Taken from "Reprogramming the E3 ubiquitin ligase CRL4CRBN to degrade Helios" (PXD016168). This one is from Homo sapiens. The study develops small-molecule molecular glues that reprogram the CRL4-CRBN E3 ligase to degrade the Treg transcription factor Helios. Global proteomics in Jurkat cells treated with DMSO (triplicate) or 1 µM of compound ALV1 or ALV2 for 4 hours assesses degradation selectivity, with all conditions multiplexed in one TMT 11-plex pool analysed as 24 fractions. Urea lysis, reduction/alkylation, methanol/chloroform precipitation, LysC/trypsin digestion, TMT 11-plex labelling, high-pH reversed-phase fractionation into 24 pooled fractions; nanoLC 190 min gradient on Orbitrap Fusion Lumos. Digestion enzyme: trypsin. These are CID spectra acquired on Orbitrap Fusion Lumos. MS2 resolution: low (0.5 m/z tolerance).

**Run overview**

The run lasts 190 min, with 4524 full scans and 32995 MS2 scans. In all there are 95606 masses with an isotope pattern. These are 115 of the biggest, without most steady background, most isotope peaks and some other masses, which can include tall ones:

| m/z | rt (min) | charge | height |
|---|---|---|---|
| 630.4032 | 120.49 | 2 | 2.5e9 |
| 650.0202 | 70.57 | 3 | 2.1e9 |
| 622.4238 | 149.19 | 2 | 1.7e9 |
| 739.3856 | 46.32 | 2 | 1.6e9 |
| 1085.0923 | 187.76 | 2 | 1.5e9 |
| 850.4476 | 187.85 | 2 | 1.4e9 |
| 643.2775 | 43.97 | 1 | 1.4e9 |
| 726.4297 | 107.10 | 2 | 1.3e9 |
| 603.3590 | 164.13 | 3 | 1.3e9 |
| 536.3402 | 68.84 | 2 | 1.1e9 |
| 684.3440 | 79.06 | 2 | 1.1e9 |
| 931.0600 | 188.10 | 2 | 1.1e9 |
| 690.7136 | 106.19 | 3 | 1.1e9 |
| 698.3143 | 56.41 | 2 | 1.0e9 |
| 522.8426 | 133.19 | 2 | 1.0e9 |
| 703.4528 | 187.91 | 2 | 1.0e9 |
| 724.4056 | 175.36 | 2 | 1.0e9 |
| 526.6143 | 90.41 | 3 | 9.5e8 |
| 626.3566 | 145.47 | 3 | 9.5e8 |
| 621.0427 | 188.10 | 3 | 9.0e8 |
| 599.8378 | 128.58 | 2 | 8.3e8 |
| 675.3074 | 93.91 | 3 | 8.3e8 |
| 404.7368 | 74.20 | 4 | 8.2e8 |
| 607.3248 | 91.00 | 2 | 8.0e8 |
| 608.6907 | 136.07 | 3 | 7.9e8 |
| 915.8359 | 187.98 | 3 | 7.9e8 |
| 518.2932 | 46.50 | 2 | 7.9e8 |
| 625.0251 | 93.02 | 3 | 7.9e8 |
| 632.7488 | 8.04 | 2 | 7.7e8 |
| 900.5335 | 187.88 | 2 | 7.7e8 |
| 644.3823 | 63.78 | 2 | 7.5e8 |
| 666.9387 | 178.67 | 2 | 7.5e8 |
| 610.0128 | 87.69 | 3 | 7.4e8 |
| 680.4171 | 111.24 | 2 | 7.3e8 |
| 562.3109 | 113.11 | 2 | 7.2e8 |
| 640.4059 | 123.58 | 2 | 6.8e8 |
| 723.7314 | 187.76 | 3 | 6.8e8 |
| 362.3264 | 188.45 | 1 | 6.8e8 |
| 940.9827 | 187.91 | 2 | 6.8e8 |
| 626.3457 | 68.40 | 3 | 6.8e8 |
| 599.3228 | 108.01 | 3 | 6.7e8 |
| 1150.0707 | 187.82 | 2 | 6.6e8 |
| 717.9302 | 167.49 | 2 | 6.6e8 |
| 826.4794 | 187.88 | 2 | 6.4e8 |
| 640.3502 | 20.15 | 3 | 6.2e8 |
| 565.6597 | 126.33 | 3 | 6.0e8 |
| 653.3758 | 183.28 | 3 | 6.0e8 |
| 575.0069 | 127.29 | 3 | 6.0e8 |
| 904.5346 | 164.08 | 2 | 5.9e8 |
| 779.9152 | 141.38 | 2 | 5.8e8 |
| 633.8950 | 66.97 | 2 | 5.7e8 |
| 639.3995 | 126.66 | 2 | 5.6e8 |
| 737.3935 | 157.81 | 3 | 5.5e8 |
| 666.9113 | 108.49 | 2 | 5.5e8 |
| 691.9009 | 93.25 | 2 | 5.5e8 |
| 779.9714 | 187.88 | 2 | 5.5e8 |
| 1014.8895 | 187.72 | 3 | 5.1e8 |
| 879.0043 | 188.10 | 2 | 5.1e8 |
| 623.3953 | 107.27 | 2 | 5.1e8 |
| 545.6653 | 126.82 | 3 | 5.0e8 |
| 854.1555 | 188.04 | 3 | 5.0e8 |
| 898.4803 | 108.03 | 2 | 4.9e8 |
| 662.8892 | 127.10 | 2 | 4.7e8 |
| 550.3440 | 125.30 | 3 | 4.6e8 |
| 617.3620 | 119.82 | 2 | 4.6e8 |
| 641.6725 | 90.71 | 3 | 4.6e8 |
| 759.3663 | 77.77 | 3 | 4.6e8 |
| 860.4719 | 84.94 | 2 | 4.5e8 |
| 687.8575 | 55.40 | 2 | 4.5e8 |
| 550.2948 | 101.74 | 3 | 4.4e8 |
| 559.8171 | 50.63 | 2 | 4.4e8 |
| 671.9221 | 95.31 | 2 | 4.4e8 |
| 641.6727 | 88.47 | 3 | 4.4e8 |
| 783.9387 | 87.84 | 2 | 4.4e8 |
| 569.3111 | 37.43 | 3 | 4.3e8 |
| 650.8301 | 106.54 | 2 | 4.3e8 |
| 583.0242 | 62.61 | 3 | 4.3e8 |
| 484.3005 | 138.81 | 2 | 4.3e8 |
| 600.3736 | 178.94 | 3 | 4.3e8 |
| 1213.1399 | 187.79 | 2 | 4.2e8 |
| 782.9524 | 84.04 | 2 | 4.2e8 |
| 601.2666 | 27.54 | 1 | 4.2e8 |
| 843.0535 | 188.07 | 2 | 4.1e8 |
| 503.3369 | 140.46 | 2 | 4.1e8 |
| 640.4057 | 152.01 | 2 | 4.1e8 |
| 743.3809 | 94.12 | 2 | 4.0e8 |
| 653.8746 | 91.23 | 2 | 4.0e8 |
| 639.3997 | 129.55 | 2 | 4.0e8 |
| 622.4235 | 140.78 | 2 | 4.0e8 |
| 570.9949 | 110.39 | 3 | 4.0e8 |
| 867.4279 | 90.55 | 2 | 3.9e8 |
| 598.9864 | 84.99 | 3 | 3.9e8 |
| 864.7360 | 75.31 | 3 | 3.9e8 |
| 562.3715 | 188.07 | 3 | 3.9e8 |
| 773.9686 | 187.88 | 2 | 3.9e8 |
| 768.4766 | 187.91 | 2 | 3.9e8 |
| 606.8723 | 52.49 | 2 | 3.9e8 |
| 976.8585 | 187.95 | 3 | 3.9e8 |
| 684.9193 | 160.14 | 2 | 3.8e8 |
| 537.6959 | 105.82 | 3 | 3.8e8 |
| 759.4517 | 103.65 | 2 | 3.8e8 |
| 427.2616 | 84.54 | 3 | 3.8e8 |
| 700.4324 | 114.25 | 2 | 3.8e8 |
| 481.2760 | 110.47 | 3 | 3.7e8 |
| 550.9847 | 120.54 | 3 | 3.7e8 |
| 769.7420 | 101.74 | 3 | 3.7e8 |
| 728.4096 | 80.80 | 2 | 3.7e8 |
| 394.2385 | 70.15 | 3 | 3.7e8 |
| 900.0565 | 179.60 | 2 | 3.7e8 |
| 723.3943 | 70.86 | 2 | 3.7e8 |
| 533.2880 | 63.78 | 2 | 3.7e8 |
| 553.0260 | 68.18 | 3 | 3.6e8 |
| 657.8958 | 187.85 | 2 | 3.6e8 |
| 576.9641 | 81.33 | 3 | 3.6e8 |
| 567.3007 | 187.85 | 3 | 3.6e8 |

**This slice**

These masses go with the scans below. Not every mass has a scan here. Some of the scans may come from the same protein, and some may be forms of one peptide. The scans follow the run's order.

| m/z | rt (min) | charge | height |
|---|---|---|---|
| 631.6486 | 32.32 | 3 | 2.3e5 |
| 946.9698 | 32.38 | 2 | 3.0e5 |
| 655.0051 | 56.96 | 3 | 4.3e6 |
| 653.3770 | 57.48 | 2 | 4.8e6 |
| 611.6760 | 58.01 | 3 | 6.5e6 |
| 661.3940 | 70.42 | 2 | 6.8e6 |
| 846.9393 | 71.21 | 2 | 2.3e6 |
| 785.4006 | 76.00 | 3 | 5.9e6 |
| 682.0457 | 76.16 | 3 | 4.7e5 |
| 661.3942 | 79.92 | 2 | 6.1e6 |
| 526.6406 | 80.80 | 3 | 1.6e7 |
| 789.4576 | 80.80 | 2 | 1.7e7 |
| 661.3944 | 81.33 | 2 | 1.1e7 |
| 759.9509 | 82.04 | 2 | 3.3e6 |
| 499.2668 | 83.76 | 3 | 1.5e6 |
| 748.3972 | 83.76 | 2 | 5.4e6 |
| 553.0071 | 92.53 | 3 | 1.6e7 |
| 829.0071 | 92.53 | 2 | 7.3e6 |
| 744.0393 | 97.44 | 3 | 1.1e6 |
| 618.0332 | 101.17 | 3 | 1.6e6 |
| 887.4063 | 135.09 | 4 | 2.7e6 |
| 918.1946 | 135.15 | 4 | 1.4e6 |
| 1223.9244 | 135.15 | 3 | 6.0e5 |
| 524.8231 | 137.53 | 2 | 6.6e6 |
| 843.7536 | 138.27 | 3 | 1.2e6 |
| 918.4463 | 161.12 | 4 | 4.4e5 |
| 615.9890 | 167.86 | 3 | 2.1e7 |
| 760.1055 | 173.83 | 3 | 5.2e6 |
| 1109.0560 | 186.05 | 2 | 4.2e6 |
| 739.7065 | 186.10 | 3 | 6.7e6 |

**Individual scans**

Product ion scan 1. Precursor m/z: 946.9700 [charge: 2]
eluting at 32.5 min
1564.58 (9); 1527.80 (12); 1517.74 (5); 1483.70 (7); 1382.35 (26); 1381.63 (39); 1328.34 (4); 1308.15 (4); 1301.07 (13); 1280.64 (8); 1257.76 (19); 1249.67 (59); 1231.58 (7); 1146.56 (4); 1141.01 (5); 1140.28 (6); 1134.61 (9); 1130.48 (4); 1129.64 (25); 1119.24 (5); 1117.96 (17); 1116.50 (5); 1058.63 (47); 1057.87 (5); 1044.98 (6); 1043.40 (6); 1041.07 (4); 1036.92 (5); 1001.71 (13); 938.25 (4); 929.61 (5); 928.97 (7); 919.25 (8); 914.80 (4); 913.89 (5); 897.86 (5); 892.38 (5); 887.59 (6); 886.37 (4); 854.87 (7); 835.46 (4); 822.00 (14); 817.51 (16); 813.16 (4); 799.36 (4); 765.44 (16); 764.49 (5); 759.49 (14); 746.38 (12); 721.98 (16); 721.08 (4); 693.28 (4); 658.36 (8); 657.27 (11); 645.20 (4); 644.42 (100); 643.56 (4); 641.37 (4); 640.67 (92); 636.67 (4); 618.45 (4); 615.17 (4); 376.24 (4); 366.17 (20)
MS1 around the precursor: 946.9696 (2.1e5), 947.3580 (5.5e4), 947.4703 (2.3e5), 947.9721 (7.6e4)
Putative peptide: SYLSGGAGAAGGGGADPGNK(+229.16) (prob. 0.99)
Marked peaks: 376.24 is y1, 618.45 is b7-18, 644.42 is y4, 721.98 is y16(2+), 746.38 is b9-18, 759.49 is y5, 764.49 is b9, 765.44 is y17(2+), 817.51 is b10-18, 822.00 is y18(2+), 835.46 is b10, 887.59 is y7, 892.38 is b11, 1001.71 is y9, 1058.63 is y10, 1116.50 is b15-18, 1129.64 is y11, 1130.48 is y11 iso1, 1134.61 is b15, 1231.58 is b16-18, 1249.67 is b16, 1257.76 is y13, 1517.74 is b19

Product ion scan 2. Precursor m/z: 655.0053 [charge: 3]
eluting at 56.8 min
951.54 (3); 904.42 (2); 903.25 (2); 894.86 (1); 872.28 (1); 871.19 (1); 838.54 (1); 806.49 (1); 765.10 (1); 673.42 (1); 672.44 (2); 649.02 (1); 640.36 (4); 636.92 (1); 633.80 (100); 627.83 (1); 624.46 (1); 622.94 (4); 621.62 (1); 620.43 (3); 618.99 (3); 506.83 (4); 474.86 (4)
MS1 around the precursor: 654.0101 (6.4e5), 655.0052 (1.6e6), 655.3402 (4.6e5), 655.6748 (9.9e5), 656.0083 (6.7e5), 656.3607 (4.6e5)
Putative peptide: (+229.16)-M(+15.99)K(+229.16)YDESDNAFIR (prob. 0.90)
Marked peaks: 506.83 is b4(2+), 620.43 is y5, 621.62 is y5 iso1, 672.44 is b7(2+), 951.54 is y8

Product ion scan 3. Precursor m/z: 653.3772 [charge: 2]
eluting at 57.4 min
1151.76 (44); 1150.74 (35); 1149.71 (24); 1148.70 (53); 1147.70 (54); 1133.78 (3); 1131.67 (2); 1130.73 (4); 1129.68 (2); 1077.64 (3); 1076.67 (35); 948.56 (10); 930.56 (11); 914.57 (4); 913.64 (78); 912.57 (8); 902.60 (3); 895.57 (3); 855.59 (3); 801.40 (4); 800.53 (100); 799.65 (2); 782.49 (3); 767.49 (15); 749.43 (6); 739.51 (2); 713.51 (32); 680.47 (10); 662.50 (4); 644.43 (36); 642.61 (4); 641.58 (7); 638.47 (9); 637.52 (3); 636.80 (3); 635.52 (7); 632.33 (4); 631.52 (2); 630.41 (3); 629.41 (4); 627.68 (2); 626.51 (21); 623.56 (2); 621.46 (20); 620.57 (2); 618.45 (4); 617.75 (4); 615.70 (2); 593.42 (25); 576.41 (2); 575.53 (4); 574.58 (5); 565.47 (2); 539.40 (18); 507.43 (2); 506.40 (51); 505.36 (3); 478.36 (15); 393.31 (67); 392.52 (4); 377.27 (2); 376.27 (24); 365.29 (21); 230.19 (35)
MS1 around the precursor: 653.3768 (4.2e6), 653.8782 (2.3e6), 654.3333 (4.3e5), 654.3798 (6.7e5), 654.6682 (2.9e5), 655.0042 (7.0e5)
Putative peptide: (+229.16)-YISSSYK(+229.16) (prob. 0.99)
Marked peaks: 365.29 is a1, 376.27 is y1, 377.27 is y1 iso1, 393.31 is b1, 478.36 is a2, 506.40 is b2, 507.43 is b2 iso1, 539.40 is y2, 565.47 is a3, 593.42 is b3, 626.51 is y3, 627.68 is y3 iso1, 644.43 is precursor-18(2+), 662.50 is b4-18, 680.47 is b4, 713.51 is y4, 749.43 is b5-18, 767.49 is b5, 782.49 is y5-18, 800.53 is y5, 801.40 is y5 iso1, 895.57 is y6-18, 902.60 is a6, 912.57 is b6-18, 913.64 is y6, 914.57 is y6 iso1, 930.56 is b6

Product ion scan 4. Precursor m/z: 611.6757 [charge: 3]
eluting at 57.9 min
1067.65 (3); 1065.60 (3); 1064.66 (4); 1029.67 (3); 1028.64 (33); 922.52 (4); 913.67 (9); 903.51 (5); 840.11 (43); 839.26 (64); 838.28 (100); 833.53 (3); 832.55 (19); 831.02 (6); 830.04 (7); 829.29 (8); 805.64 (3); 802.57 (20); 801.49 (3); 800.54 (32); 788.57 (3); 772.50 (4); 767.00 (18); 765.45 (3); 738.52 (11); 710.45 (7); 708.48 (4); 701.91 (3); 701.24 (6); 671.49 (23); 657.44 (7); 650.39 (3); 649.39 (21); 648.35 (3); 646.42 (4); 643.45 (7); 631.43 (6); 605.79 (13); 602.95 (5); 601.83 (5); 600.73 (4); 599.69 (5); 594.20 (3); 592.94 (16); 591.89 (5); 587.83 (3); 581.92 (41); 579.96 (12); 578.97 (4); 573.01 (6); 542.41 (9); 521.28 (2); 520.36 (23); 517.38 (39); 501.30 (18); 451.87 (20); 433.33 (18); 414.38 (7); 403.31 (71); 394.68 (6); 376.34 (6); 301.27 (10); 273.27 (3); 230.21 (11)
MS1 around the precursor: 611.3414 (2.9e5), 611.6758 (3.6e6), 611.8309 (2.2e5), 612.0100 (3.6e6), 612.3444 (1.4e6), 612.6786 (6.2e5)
Putative peptide: (+229.16)-ALQEEIDRESGK(+229.16) (prob. 0.99)
Marked peaks: 273.27 is a1, 301.27 is b1, 376.34 is y1, 403.31 is y5(2+), 414.38 is b2, 433.33 is y2, 451.87 is y6-18(2+), 517.38 is y7(2+), 520.36 is y3, 521.28 is y3 iso1, 542.41 is b3, 581.92 is y8(2+), 592.94 is b8(2+), 605.79 is precursor-18(3+), 631.43 is y4-18, 643.45 is a4, 646.42 is y9(2+), 649.39 is y4, 650.39 is y4 iso1, 657.44 is b9(2+), 671.49 is b4, 710.45 is y10(2+), 767.00 is y11(2+), 772.50 is a5, 800.54 is b5, 801.49 is b5 iso1, 805.64 is y5, 903.51 is y6-17, 913.67 is b6, 1028.64 is b7, 1029.67 is b7 iso1

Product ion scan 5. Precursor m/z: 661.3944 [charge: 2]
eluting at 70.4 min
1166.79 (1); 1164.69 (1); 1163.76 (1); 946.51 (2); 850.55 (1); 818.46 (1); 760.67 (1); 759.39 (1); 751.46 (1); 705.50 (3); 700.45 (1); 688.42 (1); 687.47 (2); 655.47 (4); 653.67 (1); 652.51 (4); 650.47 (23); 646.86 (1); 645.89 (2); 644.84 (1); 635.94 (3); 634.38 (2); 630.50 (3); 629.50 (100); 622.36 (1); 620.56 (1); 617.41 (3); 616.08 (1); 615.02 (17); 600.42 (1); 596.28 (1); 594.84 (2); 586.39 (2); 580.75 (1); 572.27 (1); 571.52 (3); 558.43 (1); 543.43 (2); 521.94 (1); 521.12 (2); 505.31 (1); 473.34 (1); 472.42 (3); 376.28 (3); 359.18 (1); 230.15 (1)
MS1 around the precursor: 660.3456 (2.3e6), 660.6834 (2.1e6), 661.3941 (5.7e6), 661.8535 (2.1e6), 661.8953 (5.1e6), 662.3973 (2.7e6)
Putative peptide: (+229.16)-ELVEM(+15.99)VK(+229.16) (prob. 0.90)
Marked peaks: 376.28 is y1, 472.42 is b2, 473.34 is b2 iso1, 543.43 is a3, 571.52 is b3, 652.51 is precursor-18(2+), 700.45 is b4, 946.51 is b6

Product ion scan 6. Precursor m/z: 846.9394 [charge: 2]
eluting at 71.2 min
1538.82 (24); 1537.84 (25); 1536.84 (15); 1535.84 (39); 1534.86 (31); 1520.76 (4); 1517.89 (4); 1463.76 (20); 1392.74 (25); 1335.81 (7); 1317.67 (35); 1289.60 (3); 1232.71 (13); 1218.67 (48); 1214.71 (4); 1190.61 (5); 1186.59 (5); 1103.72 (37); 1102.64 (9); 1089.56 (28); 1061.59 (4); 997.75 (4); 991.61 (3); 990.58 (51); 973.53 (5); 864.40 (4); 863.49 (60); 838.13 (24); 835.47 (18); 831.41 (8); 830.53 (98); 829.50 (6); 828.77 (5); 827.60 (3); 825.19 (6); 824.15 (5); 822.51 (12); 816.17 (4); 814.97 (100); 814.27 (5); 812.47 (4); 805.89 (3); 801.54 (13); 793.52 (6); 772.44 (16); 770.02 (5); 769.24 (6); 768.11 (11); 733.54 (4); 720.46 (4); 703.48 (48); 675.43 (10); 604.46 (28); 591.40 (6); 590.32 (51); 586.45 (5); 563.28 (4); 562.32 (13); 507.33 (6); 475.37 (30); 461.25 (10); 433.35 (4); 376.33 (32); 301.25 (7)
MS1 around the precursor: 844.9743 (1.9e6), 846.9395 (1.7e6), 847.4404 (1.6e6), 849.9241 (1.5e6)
Putative peptide: (+229.16)-AC(+57.02)ELC(+57.02)PEEVK(+229.16) (prob. 0.99)
Marked peaks: 301.25 is b1, 376.33 is y1, 433.35 is a2, 461.25 is b2, 475.37 is y2, 562.32 is a3, 586.45 is y3-18, 590.32 is b3, 591.40 is b3 iso1, 604.46 is y3, 675.43 is a4, 703.48 is b4, 733.54 is y4, 812.47 is y5-18, 830.53 is y5, 831.41 is y5 iso1, 835.47 is a5, 838.13 is precursor-18(2+), 863.49 is b5, 864.40 is b5 iso1, 973.53 is y6-17, 990.58 is y6, 991.61 is y6 iso1, 1061.59 is a7, 1089.56 is b7, 1103.72 is y7, 1190.61 is a8, 1214.71 is y8-18, 1218.67 is b8, 1232.71 is y8, 1289.60 is a9, 1317.67 is b9, 1392.74 is y9

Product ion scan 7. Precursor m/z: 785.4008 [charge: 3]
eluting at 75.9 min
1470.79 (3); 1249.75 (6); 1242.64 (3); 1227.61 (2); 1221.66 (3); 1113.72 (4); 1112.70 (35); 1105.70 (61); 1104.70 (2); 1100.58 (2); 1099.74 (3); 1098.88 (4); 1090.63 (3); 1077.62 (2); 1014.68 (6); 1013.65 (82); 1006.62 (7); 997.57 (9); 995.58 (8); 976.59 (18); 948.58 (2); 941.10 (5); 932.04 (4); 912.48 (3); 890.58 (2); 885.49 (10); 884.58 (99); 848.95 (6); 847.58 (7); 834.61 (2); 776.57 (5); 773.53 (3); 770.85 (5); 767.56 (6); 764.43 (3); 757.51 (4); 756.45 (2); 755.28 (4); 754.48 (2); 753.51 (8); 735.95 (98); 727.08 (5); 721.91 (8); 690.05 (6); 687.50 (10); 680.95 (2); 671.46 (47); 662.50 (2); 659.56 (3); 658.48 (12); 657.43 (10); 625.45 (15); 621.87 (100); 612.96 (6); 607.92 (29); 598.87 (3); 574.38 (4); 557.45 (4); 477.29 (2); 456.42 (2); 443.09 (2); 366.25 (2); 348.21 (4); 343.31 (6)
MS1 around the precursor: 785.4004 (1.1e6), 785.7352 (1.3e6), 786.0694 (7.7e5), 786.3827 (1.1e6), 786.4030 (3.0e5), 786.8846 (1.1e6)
Putative peptide: (+229.16)-GVSTLC(+57.02)EEHVEPETTLPAR (prob. 0.99)
Marked peaks: 343.31 is y3, 456.42 is y4, 557.45 is y5, 574.38 is b4, 612.96 is b9-18(2+), 621.87 is b9(2+), 625.45 is y11(2+), 657.43 is y17(3+), 658.48 is y6, 662.50 is b10-18(2+), 671.46 is b10(2+), 680.95 is y12-18(2+), 687.50 is b5, 735.95 is b11(2+), 847.58 is b6, 848.95 is b13(2+), 884.58 is y8, 885.49 is y8 iso1, 948.58 is a7, 976.59 is b7, 995.58 is y9-18, 997.57 is b16-18(2+), 1006.62 is b16(2+), 1013.65 is y9, 1014.68 is y9 iso1, 1077.62 is a8, 1090.63 is b18(2+), 1105.70 is b8, 1112.70 is y10, 1113.72 is y10 iso1, 1242.64 is b9, 1249.75 is y11, 1470.79 is b11

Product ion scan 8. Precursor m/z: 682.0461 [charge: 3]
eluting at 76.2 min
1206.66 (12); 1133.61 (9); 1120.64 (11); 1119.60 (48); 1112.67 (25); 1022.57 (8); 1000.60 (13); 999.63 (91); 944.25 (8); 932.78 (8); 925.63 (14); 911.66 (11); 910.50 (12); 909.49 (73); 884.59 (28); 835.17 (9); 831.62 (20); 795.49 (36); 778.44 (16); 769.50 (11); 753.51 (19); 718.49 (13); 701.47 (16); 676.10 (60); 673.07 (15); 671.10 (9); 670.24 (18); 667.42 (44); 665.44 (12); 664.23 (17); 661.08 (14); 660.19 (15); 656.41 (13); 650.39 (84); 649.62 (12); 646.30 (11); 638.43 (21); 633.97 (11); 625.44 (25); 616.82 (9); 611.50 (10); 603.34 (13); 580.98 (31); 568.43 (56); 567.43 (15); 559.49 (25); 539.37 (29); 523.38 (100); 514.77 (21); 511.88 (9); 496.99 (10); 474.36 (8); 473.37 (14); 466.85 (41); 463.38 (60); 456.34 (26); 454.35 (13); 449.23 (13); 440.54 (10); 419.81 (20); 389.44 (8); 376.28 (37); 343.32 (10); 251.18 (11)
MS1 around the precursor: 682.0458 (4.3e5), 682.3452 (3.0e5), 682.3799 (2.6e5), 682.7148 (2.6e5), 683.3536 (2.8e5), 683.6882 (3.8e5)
Putative peptide: (+229.16)-NLAQLN(+0.98)DIHQQYK(+229.16) (prob. 0.99)
Marked peaks: 376.28 is y1, 466.85 is y5(2+), 523.38 is y6(2+), 539.37 is y2, 580.98 is y7(2+), 625.44 is b9(2+), 638.43 is b4-18 or y8(2+), 650.39 is y3-17, 656.41 is b4, 667.42 is y3, 676.10 is precursor-18(3+), 753.51 is b11(2+), 769.50 is b5, 778.44 is y4-17, 795.49 is y4, 835.17 is b12(2+), 884.59 is b6, 999.63 is b7, 1000.60 is b7 iso1, 1112.67 is b8

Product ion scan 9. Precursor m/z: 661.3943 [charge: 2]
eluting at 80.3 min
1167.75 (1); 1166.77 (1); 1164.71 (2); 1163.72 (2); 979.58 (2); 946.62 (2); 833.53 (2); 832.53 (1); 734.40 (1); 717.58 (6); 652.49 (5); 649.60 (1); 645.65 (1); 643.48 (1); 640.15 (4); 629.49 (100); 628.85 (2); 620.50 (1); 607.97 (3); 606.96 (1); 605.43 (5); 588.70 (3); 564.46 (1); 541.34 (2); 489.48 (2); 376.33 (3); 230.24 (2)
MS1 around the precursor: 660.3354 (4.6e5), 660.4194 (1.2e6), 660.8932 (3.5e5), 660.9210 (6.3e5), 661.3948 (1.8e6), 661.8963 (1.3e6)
Putative peptide: (+229.16)-LM(+15.99)DEVIK(+229.16) (prob. 0.90)
Marked peaks: 376.33 is y1, 489.48 is y2, 588.70 is y3, 605.43 is b3, 652.49 is precursor-18(2+), 717.58 is y4, 833.53 is b5, 946.62 is b6

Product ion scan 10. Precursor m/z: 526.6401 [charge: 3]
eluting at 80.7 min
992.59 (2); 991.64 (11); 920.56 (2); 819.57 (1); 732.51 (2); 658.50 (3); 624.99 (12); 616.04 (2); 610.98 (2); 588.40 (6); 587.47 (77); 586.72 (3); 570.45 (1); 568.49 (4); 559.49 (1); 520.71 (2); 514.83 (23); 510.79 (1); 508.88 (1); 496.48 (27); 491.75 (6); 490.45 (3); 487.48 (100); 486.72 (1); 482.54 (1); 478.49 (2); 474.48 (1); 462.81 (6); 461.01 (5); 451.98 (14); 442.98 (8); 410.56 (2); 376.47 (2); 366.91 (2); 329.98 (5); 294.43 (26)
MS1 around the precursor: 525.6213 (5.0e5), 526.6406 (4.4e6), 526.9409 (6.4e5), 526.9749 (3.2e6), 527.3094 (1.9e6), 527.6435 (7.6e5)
Putative peptide: (+229.16)-GAGLGFSTAPNK(+229.16) (prob. 0.99)
Marked peaks: 294.43 is y3(2+), 329.98 is y4(2+), 376.47 is y1, 451.98 is b8-18(2+), 461.01 is b8(2+), 487.48 is b9-18(2+), 490.45 is y2, 496.48 is b9(2+), 520.71 is precursor-18(3+), 587.47 is y3, 588.40 is y3 iso1, 658.50 is y4, 732.51 is b6, 819.57 is b7, 920.56 is b8, 991.64 is b9, 992.59 is b9 iso1

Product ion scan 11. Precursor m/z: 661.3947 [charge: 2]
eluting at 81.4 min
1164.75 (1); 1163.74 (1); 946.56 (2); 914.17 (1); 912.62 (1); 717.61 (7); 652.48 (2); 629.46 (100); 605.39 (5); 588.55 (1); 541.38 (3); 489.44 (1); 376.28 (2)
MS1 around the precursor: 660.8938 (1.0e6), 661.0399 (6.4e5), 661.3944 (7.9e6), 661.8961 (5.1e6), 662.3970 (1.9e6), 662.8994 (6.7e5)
The same precursor as scan 9. The peaks in common include scan 9's b3, b6, y1, y2, y3 and y4.
Putative peptide: (+229.16)-LM(+15.99)DEVIK(+229.16) (prob. 0.90)
Marked peaks: 376.28 is y1, 489.44 is y2, 588.55 is y3, 605.39 is b3, 652.48 is precursor-18(2+), 717.61 is y4, 946.56 is b6

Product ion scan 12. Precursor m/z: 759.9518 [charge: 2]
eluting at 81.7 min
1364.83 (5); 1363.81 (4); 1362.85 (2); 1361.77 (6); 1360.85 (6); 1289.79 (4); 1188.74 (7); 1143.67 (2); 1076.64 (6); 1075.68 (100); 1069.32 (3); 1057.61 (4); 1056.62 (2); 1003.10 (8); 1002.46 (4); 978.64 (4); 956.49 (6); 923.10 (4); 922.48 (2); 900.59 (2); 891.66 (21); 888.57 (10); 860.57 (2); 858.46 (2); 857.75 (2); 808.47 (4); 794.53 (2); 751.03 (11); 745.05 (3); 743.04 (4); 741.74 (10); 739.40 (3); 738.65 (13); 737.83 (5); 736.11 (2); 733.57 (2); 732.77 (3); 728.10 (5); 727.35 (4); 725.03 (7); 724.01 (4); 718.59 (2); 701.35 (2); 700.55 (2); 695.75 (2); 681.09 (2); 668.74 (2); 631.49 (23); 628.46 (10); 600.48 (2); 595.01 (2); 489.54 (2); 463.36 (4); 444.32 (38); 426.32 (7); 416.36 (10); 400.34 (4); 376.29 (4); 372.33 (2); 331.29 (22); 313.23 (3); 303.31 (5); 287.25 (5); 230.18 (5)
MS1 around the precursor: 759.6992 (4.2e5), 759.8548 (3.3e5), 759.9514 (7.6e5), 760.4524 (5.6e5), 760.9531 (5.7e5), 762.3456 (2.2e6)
Putative peptide: (+229.16)-TIPSPYPASK(+229.16) (prob. 0.99)
Marked peaks: 303.31 is a1, 331.29 is b1, 376.29 is y1, 416.36 is a2, 426.32 is b2-18, 444.32 is b2, 463.36 is y2, 595.01 is y9(2+), 600.48 is a4, 628.46 is b4, 631.49 is y4, 751.03 is precursor-18(2+), 794.53 is y5, 860.57 is a6, 888.57 is b6, 891.66 is y6, 978.64 is y7, 1056.62 is b8, 1057.61 is y8-18, 1075.68 is y8, 1076.64 is y8 iso1, 1143.67 is b9, 1188.74 is y9

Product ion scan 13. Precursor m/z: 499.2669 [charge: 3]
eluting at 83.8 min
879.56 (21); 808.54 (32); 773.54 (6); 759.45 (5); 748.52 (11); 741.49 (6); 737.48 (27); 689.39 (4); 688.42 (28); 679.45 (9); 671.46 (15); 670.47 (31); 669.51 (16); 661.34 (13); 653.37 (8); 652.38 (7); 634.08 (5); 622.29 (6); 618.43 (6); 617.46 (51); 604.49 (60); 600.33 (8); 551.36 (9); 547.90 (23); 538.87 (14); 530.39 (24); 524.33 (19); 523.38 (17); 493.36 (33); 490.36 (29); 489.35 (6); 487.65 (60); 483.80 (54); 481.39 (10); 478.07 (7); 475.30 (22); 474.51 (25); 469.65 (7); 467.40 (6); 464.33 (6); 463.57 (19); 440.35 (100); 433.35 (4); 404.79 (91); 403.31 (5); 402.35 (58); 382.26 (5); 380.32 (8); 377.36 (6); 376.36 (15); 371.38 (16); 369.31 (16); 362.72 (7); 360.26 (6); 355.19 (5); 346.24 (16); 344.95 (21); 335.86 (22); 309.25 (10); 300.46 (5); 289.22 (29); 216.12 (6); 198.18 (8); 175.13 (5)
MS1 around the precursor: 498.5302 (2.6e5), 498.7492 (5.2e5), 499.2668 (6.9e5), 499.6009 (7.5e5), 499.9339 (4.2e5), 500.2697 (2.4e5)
Putative peptide: (+229.16)-YASWAASQINR (prob. 0.99)
Marked peaks: 175.13 is y1, 289.22 is y2, 309.25 is y5(2+), 335.86 is y6-18(2+), 344.95 is y6(2+), 371.38 is y7-18(2+), 380.32 is y7(2+), 402.35 is y3, 403.31 is y3 iso1, 404.79 is b5(2+), 440.35 is b6(2+), 483.80 is b7(2+), 493.36 is precursor-18(3+), 523.38 is a3, 530.39 is y4, 538.87 is b8-18(2+), 547.90 is b8(2+), 551.36 is b3, 604.49 is b9(2+), 617.46 is y5, 618.43 is y5 iso1, 652.38 is b10-18(2+), 661.34 is b10(2+), 688.42 is y6, 689.39 is y6 iso1, 737.48 is b4, 741.49 is y7-18, 759.45 is y7, 808.54 is b5, 879.56 is b6

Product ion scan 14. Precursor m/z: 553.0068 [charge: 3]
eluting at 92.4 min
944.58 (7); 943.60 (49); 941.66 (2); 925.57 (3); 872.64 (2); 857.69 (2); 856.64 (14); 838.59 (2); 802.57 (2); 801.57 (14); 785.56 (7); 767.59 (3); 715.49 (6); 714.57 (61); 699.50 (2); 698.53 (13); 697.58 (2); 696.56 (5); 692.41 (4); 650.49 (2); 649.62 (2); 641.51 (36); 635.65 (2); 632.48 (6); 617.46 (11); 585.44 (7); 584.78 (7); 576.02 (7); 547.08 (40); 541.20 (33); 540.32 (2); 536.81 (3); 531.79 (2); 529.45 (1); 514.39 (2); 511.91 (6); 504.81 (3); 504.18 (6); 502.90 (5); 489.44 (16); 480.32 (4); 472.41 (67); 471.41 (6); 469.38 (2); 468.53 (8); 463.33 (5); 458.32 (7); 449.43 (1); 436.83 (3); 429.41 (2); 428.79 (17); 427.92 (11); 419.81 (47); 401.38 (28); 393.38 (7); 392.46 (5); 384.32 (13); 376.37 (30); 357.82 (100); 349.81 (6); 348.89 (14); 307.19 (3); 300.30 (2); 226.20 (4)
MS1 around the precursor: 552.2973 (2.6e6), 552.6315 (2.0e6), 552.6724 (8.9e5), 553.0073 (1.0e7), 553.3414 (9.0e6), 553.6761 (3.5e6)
Putative peptide: (+229.16)-NAVALSASPQLK(+229.16) (prob. 0.99)
Marked peaks: 357.82 is y4(2+), 376.37 is y1, 384.32 is b6-18(2+), 393.38 is b6(2+), 401.38 is y5(2+), 419.81 is b7-18(2+), 427.92 is y6-18(2+), 428.79 is b7(2+), 436.83 is y6(2+), 463.33 is b8-18(2+), 472.41 is b8(2+), 480.32 is y7(2+), 489.44 is y2, 511.91 is b9-18(2+), 514.39 is b3, 536.81 is y8(2+), 547.08 is precursor-18(3+), 585.44 is b4, 617.46 is y3, 632.48 is b11-18(2+), 641.51 is b11(2+), 696.56 is y4-18, 697.58 is y4-18 iso1, 698.53 is b5, 699.50 is b5 iso1, 714.57 is y4, 715.49 is y4 iso1, 785.56 is b6, 801.57 is y5, 802.57 is y5 iso1, 856.64 is b7, 857.69 is b7 iso1, 872.64 is y6, 925.57 is b8-18, 943.60 is b8, 944.58 is b8 iso1

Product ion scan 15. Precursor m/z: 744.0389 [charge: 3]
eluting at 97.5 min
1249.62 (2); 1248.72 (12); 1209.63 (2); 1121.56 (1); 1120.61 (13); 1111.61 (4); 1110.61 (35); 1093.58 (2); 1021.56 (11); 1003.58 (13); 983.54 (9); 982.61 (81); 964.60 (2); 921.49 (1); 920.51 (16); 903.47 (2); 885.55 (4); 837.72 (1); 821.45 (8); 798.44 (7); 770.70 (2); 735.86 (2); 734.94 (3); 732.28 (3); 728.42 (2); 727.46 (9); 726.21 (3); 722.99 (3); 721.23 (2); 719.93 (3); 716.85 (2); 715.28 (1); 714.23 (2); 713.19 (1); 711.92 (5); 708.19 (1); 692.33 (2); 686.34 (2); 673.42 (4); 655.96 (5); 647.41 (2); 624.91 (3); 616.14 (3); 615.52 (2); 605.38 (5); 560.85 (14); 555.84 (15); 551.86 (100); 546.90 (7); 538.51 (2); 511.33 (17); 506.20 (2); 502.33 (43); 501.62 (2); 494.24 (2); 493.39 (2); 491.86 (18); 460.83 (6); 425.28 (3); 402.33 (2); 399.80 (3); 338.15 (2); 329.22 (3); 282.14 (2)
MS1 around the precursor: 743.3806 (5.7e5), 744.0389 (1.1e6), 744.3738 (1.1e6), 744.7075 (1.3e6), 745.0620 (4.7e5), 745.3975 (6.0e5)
Putative peptide: (+229.16)-C(+57.02)TNSEVTVQPSPYLSYR (prob. 0.99)
Marked peaks: 399.80 is y6(2+), 425.28 is y3, 491.86 is y8(2+), 511.33 is b7(2+), 546.90 is y9-18(2+), 551.86 is b8-18(2+), 555.84 is y9(2+), 560.85 is b8(2+), 624.91 is b9(2+), 655.96 is y11(2+), 673.42 is b10(2+), 692.33 is b4, 798.44 is y6, 821.45 is b5, 885.55 is y7, 920.51 is b6, 921.49 is b6 iso1, 982.61 is y8, 983.54 is y8 iso1, 1003.58 is b7-18, 1021.56 is b7, 1093.58 is y9-17, 1110.61 is y9, 1111.61 is y9 iso1, 1120.61 is b8, 1121.56 is b8 iso1, 1248.72 is b9, 1249.62 is b9 iso1

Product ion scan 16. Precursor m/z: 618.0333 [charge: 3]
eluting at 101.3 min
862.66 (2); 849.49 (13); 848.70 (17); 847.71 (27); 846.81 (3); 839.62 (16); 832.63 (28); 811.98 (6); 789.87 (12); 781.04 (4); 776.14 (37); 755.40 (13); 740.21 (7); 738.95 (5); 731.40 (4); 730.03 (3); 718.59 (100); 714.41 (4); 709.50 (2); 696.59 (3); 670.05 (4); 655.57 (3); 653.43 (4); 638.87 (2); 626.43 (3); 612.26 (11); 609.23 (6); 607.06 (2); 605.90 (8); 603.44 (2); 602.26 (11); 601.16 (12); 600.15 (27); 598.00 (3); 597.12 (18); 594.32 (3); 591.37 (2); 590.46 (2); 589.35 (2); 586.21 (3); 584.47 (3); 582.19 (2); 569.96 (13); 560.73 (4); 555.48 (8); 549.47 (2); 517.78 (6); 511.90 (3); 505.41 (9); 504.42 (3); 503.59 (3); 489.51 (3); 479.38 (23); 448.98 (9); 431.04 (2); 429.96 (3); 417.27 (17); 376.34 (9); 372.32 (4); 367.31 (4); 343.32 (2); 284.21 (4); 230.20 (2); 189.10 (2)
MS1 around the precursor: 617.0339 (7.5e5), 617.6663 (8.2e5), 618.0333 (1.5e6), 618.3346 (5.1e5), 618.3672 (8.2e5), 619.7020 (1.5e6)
Putative peptide: TSLDPSLEIYK(+229.16)K(+229.16) (prob. 0.99)
Marked peaks: 189.10 is b2, 284.21 is b3-18, 376.34 is y1, 417.27 is b4, 448.98 is y3(2+), 505.41 is y4(2+), 569.96 is y5(2+), 612.26 is precursor-18(3+), 626.43 is y6(2+), 670.05 is y7(2+), 714.41 is b7, 718.59 is y8(2+), 738.95 is b11(2+), 776.14 is y9(2+), 832.63 is y10(2+)

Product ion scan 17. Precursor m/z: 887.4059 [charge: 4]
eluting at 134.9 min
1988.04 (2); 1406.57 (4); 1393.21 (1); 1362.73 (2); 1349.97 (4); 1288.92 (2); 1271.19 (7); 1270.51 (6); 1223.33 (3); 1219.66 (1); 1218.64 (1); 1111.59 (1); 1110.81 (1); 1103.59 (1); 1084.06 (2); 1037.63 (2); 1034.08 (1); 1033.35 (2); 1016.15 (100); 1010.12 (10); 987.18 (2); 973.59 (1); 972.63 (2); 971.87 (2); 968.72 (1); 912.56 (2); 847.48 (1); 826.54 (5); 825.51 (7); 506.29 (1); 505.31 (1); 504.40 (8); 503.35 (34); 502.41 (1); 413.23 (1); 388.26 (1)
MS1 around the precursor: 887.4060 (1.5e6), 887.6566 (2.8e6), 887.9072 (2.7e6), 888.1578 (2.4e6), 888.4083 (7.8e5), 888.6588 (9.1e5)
Putative peptide: (+229.16)-ASDPHLGTPSPEDC(+57.02)ELETYDMFPDTIHSR (prob. 0.90)
Marked peaks: 503.35 is b3, 504.40 is b3 iso1, 825.51 is y7, 826.54 is y7 iso1, 1270.51 is y21(2+)

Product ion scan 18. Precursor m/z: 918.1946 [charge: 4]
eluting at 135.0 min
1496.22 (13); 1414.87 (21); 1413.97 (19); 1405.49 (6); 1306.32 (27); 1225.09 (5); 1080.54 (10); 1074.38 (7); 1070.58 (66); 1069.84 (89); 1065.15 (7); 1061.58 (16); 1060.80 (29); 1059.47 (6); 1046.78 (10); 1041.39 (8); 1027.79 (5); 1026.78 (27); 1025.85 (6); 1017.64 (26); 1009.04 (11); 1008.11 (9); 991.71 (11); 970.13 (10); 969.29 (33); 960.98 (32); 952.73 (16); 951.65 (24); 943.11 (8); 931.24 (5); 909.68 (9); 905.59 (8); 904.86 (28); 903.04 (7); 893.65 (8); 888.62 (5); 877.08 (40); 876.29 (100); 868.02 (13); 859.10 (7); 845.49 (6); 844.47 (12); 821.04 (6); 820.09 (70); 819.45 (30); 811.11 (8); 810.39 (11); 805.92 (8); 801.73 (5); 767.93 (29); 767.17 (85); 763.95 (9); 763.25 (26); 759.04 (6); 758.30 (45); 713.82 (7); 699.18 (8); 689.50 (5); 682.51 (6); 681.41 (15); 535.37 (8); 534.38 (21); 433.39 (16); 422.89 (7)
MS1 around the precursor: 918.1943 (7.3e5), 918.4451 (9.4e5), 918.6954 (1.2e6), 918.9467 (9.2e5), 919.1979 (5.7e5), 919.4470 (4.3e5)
Putative peptide: (+229.16)-DIDHETVVEEQIIGENSPPDYSEYM(+15.99)TGK(+229.16) (prob. 0.90)
Marked peaks: 422.89 is y5(2+), 433.39 is y2, 534.38 is y3, 535.37 is y3 iso1, 681.41 is y4, 682.51 is y4 iso1, 699.18 is b10(2+), 763.25 is b11(2+), 767.17 is y11(2+), 819.45 is b12(2+), 844.47 is y5, 845.49 is y5 iso1, 876.29 is b13(2+), 904.86 is b14(2+), 951.65 is y15-18(2+), 969.29 is b15(2+), 1008.11 is y16-18(2+), 1060.80 is b17-18(2+) or y7, 1069.84 is b17(2+), 1413.97 is b23(2+)

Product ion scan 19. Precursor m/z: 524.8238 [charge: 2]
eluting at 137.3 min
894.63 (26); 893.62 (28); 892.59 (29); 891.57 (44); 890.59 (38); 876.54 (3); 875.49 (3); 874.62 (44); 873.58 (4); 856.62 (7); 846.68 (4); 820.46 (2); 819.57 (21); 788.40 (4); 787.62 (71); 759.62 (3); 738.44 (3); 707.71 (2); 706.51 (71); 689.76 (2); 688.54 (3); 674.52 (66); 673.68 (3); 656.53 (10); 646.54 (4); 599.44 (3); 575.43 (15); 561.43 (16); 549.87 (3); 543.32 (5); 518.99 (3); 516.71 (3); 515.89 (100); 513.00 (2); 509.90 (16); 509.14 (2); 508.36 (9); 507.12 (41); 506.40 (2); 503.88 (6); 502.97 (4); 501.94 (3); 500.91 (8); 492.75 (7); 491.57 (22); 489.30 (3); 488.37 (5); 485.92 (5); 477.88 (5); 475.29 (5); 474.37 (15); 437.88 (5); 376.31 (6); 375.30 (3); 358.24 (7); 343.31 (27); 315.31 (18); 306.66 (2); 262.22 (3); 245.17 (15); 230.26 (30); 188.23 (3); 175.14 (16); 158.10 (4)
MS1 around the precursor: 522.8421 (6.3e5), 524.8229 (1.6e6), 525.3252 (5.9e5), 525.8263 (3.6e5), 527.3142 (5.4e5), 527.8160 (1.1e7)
Putative peptide: (+229.16)-IMSLLSR (prob. 0.99)
Marked peaks: 158.10 is y1-17, 175.14 is y1, 245.17 is y2-17, 262.22 is y2, 315.31 is a1, 343.31 is b1, 358.24 is y3-17, 375.30 is y3, 474.37 is b2, 475.29 is b2 iso1, 488.37 is y4, 515.89 is precursor-18(2+), 543.32 is b3-18, 561.43 is b3, 575.43 is y5, 646.54 is a4, 656.53 is b4-18, 674.52 is b4, 688.54 is y6-18, 706.51 is y6, 707.71 is y6 iso1, 759.62 is a5, 787.62 is b5, 856.62 is b6-18, 874.62 is b6, 875.49 is b6 iso1

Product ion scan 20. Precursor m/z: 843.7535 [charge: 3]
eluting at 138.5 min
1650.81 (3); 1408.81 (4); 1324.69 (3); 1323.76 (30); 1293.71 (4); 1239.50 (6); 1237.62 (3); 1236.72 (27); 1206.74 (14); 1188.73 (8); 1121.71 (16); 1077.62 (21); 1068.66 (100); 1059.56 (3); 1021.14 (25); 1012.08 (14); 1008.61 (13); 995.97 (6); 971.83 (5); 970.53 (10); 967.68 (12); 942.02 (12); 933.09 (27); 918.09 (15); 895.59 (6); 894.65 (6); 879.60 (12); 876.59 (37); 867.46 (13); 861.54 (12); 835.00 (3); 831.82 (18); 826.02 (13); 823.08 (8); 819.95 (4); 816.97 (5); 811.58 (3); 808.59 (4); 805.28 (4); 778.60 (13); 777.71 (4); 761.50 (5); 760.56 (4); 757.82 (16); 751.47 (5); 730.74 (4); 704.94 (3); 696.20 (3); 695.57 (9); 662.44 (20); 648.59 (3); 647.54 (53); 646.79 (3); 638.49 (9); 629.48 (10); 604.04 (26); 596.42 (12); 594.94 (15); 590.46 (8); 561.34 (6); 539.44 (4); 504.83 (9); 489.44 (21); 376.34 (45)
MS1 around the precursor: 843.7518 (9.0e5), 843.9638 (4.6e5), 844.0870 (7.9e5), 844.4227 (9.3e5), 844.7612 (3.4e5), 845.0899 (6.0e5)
Putative peptide: (+229.16)-SASEFQELDSPDDTMGTIK(+229.16) (prob. 0.99)
Marked peaks: 376.34 is y1, 489.44 is y2, 504.83 is b7(2+), 590.46 is y3, 594.94 is y9-18(2+), 604.04 is y9(2+), 629.48 is y4-18, 638.49 is y10-18(2+), 647.54 is y4, 648.59 is y4 iso1, 662.44 is b10(2+), 704.94 is y11(2+), 751.47 is b5, 760.56 is y5-18, 778.60 is y5, 826.02 is y13(2+) or b13(2+), 861.54 is b6-18 or y6-18, 867.46 is b14-18(2+), 876.59 is b14(2+), 879.60 is y6 or b6, 933.09 is b15-18(2+), 942.02 is b15(2+), 970.53 is b16(2+), 1008.61 is b7, 1012.08 is b17-18(2+), 1021.14 is b17(2+), 1068.66 is b18-18(2+), 1077.62 is b18(2+), 1121.71 is b8, 1188.73 is y9-18, 1206.74 is y9, 1236.72 is b9, 1237.62 is b9 iso1, 1293.71 is y10, 1323.76 is b10, 1324.69 is b10 iso1, 1408.81 is y11, 1650.81 is b13

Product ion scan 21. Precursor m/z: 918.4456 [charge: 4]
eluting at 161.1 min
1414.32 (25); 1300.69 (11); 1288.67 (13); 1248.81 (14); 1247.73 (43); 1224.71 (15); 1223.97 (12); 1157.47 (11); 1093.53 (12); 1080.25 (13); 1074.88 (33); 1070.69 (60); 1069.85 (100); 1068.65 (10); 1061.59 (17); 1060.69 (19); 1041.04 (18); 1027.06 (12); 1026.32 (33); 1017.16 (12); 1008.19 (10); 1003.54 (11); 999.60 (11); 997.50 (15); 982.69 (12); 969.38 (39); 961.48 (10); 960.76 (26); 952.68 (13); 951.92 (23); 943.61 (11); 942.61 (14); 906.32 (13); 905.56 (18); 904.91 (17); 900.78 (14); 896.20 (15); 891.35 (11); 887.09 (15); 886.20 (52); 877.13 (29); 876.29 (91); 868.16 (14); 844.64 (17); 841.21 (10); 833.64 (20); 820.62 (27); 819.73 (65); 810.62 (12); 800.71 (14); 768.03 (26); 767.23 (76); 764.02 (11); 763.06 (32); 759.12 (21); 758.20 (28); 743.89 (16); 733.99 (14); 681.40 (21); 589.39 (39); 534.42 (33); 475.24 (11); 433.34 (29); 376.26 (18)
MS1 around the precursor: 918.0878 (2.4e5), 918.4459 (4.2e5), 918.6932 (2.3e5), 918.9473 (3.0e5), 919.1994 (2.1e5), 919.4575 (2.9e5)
Putative peptide: (+229.16)-DIDHETVVEEQIIGENSPPDYSEYM(+15.99)TGK(+229.16) via the M+1 peak (prob. 0.75); else (+229.16)-DIDHETVVEEQ(+0.98)IIGENSPPDYSEYM(+15.99)TGK(+229.16) (prob. 0.15)
Marked peaks (best match): 376.26 is y1, 433.34 is y2, 534.42 is y3, 681.40 is y4, 763.06 is b11(2+), 767.23 is y11(2+), 810.62 is y12(2+) or b12-18(2+), 819.73 is b12(2+), 844.64 is y5, 876.29 is b13(2+), 904.91 is b14(2+), 969.38 is b15(2+), 1017.16 is y16(2+) or b16-18(2+), 1026.32 is b16(2+), 1060.69 is y7 or b17-18(2+), 1069.85 is b17(2+)

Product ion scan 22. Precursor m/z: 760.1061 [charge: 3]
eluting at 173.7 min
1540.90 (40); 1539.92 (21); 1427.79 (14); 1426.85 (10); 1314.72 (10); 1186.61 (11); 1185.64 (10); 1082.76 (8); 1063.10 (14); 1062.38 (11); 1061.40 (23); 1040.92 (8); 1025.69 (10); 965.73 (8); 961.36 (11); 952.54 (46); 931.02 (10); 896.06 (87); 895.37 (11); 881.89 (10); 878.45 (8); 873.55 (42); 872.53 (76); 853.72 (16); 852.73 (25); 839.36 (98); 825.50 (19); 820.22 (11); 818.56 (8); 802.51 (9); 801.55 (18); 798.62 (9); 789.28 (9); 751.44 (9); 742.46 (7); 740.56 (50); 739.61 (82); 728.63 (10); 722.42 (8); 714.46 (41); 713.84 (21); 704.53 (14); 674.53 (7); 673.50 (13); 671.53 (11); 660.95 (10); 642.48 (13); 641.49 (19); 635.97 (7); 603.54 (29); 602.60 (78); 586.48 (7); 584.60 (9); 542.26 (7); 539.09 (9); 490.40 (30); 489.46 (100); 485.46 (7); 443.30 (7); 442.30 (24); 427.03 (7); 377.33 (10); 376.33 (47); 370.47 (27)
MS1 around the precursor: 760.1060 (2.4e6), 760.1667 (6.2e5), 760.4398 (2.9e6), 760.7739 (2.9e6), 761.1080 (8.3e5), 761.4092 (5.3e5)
Putative peptide: (+229.16)-PQSVC(+57.02)APSEQLLHLIK(+229.16) (prob. 0.99)
Marked peaks: 370.47 is y4(2+), 376.33 is y1, 377.33 is y1 iso1, 427.03 is y5(2+), 485.46 is b7(2+), 489.46 is y2, 490.40 is y2 iso1, 584.60 is b9-18(2+) or y3-18, 602.60 is y3, 603.54 is y3 iso1, 641.49 is b4, 713.84 is b11(2+), 739.61 is y4, 740.56 is y4 iso1, 801.55 is b5, 802.51 is b5 iso1, 839.36 is b13(2+), 852.73 is y5, 853.72 is y5 iso1, 872.53 is b6, 873.55 is b6 iso1, 965.73 is y6, 1185.64 is b9, 1426.85 is b11, 1539.92 is b12

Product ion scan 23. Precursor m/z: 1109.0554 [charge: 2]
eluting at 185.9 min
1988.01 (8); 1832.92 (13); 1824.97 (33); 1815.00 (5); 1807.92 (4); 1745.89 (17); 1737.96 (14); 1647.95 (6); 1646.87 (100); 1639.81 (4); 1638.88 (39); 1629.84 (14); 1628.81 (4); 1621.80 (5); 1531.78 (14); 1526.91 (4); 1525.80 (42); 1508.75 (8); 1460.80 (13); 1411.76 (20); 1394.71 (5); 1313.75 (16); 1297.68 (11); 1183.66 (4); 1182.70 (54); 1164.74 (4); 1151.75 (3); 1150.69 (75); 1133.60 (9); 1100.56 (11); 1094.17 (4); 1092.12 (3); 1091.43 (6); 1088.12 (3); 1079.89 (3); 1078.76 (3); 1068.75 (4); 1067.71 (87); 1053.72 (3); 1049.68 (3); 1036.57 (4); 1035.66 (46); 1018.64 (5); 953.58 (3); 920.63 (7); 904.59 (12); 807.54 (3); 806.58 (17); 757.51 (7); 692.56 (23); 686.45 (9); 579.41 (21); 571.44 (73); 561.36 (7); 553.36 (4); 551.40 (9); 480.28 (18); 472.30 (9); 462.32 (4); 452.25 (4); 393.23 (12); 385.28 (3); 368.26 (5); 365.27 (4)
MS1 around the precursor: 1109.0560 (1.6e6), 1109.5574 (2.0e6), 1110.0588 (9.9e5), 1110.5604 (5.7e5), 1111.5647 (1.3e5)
Putative peptide: (+229.16)-YSVLNNDDYFADVSPLR (prob. 0.99)
Marked peaks: 365.27 is a1, 368.26 is y3-17, 385.28 is y3, 393.23 is b1, 452.25 is a2, 462.32 is b2-18, 472.30 is y4, 480.28 is b2, 551.40 is a3, 553.36 is y5-18, 561.36 is b3-18, 571.44 is y5, 579.41 is b3, 686.45 is y6, 692.56 is b4, 757.51 is y7, 806.58 is b5, 807.54 is b5 iso1, 904.59 is y8, 920.63 is b6, 1018.64 is b7-17, 1035.66 is b7, 1036.57 is b7 iso1, 1049.68 is y9-18, 1067.71 is y9, 1068.75 is y9 iso1, 1133.60 is b8-17, 1150.69 is b8, 1151.75 is b8 iso1, 1164.74 is y10-18, 1182.70 is y10, 1183.66 is y10 iso1, 1297.68 is y11, 1313.75 is b9, 1394.71 is y12-17, 1411.76 is y12, 1460.80 is b10, 1508.75 is y13-17, 1525.80 is y13, 1526.91 is y13 iso1, 1531.78 is b11, 1621.80 is y14-17, 1628.81 is b12-18, 1629.84 is b12-17, 1638.88 is y14, 1639.81 is y14 iso1, 1646.87 is b12, 1647.95 is b12 iso1, 1737.96 is y15, 1745.89 is b13, 1807.92 is y16-17, 1815.00 is b14-18, 1824.97 is y16, 1832.92 is b14

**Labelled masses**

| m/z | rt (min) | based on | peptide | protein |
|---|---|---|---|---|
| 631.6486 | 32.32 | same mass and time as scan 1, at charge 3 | SYLSGGAGAAGGGGADPGNK(+229.16) | YY1 |
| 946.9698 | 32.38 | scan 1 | SYLSGGAGAAGGGGADPGNK(+229.16) | YY1 |
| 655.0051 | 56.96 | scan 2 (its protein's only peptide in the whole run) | (+229.16)-M(+15.99)K(+229.16)YDESDNAFIR | TIMM44 (rests on one peptide) |
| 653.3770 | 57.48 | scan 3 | (+229.16)-YISSSYK(+229.16) | DDX54 |
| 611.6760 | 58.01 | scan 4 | (+229.16)-ALQEEIDRESGK(+229.16) | KNOP1 |
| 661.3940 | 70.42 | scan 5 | (+229.16)-ELVEM(+15.99)VK(+229.16) | DNAJC2 |
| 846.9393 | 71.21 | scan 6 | (+229.16)-AC(+57.02)ELC(+57.02)PEEVK(+229.16) | a variant or close relative of USP9X |
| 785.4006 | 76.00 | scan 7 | (+229.16)-GVSTLC(+57.02)EEHVEPETTLPAR | KNOP1 |
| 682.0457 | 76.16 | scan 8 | (+229.16)-NLAQLN(+0.98)DIHQQYK(+229.16) | CCDC134 |
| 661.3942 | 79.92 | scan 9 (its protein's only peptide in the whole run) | (+229.16)-LM(+15.99)DEVIK(+229.16) | EXOSC8 (rests on one peptide) |
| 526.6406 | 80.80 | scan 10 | (+229.16)-GAGLGFSTAPNK(+229.16) | KNOP1 |
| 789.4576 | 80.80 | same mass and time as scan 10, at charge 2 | (+229.16)-GAGLGFSTAPNK(+229.16) | KNOP1 |
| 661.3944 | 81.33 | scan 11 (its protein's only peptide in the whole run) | (+229.16)-LM(+15.99)DEVIK(+229.16) | EXOSC8 (rests on one peptide) |
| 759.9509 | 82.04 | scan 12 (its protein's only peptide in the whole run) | (+229.16)-TIPSPYPASK(+229.16) | DCAF4 (rests on one peptide) |
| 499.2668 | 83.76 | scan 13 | (+229.16)-YASWAASQINR | EMC2 |
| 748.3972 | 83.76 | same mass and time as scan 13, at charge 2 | (+229.16)-YASWAASQINR | EMC2 |
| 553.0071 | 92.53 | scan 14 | (+229.16)-NAVALSASPQLK(+229.16) | TOPBP1 |
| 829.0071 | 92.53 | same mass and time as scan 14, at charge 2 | (+229.16)-NAVALSASPQLK(+229.16) | TOPBP1 |
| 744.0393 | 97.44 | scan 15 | (+229.16)-C(+57.02)TNSEVTVQPSPYLSYR | CDC123 |
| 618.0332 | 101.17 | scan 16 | TSLDPSLEIYK(+229.16)K(+229.16) | CCDC134 |
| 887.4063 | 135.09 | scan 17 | (+229.16)-ASDPHLGTPSPEDC(+57.02)ELETYDMFPDTIHSR | MAP4K2 |
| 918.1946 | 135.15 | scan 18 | (+229.16)-DIDHETVVEEQIIGENSPPDYSEYM(+15.99)TGK(+229.16) | YY1 |
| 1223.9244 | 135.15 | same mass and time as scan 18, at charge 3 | (+229.16)-DIDHETVVEEQIIGENSPPDYSEYM(+15.99)TGK(+229.16) | YY1 |
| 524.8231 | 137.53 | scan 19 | (+229.16)-IMSLLSR | TOPBP1 |
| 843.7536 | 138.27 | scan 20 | (+229.16)-SASEFQELDSPDDTMGTIK(+229.16) | MAP4K2 |
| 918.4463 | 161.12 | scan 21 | (+229.16)-DIDHETVVEEQIIGENSPPDYSEYM(+15.99)TGK(+229.16) via the M+1 peak (uncertain) | YY1 |
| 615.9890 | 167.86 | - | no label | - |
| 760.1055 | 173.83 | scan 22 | (+229.16)-PQSVC(+57.02)APSEQLLHLIK(+229.16) | CSTF1 |
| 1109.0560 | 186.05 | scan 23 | (+229.16)-YSVLNNDDYFADVSPLR | KNOP1 |
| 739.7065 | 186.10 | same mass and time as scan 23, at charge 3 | (+229.16)-YSVLNNDDYFADVSPLR | KNOP1 |

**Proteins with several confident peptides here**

- Scans 1, 18 and 21: 2 peptides of Transcriptional repressor protein YY1 (YY1, P25490). These scans cover residues 184-203 and 231-258 of its 414 residues.
- Scans 4, 7, 10 and 23: 4 peptides of Lysine-rich nucleolar protein 1 (KNOP1, Q1ED39). These scans cover residues 29-45, 73-91, 334-345 and 431-442 of its 458 residues.
- Scans 8 and 16: 2 peptides of Coiled-coil domain-containing protein 134 (CCDC134, Q9H6E4). These scans cover residues 26-37 and 52-64 of its 229 residues.
- Scans 14 and 19: 2 peptides of DNA topoisomerase 2-binding protein 1 (TOPBP1, Q92547). These scans cover residues 582-588 and 881-892 of its 1522 residues.
- Scans 17 and 20: 2 peptides of Mitogen-activated protein kinase kinase kinase kinase 2 (MAP4K2, Q12851). These scans cover residues 289-317 and 385-403 of its 820 residues.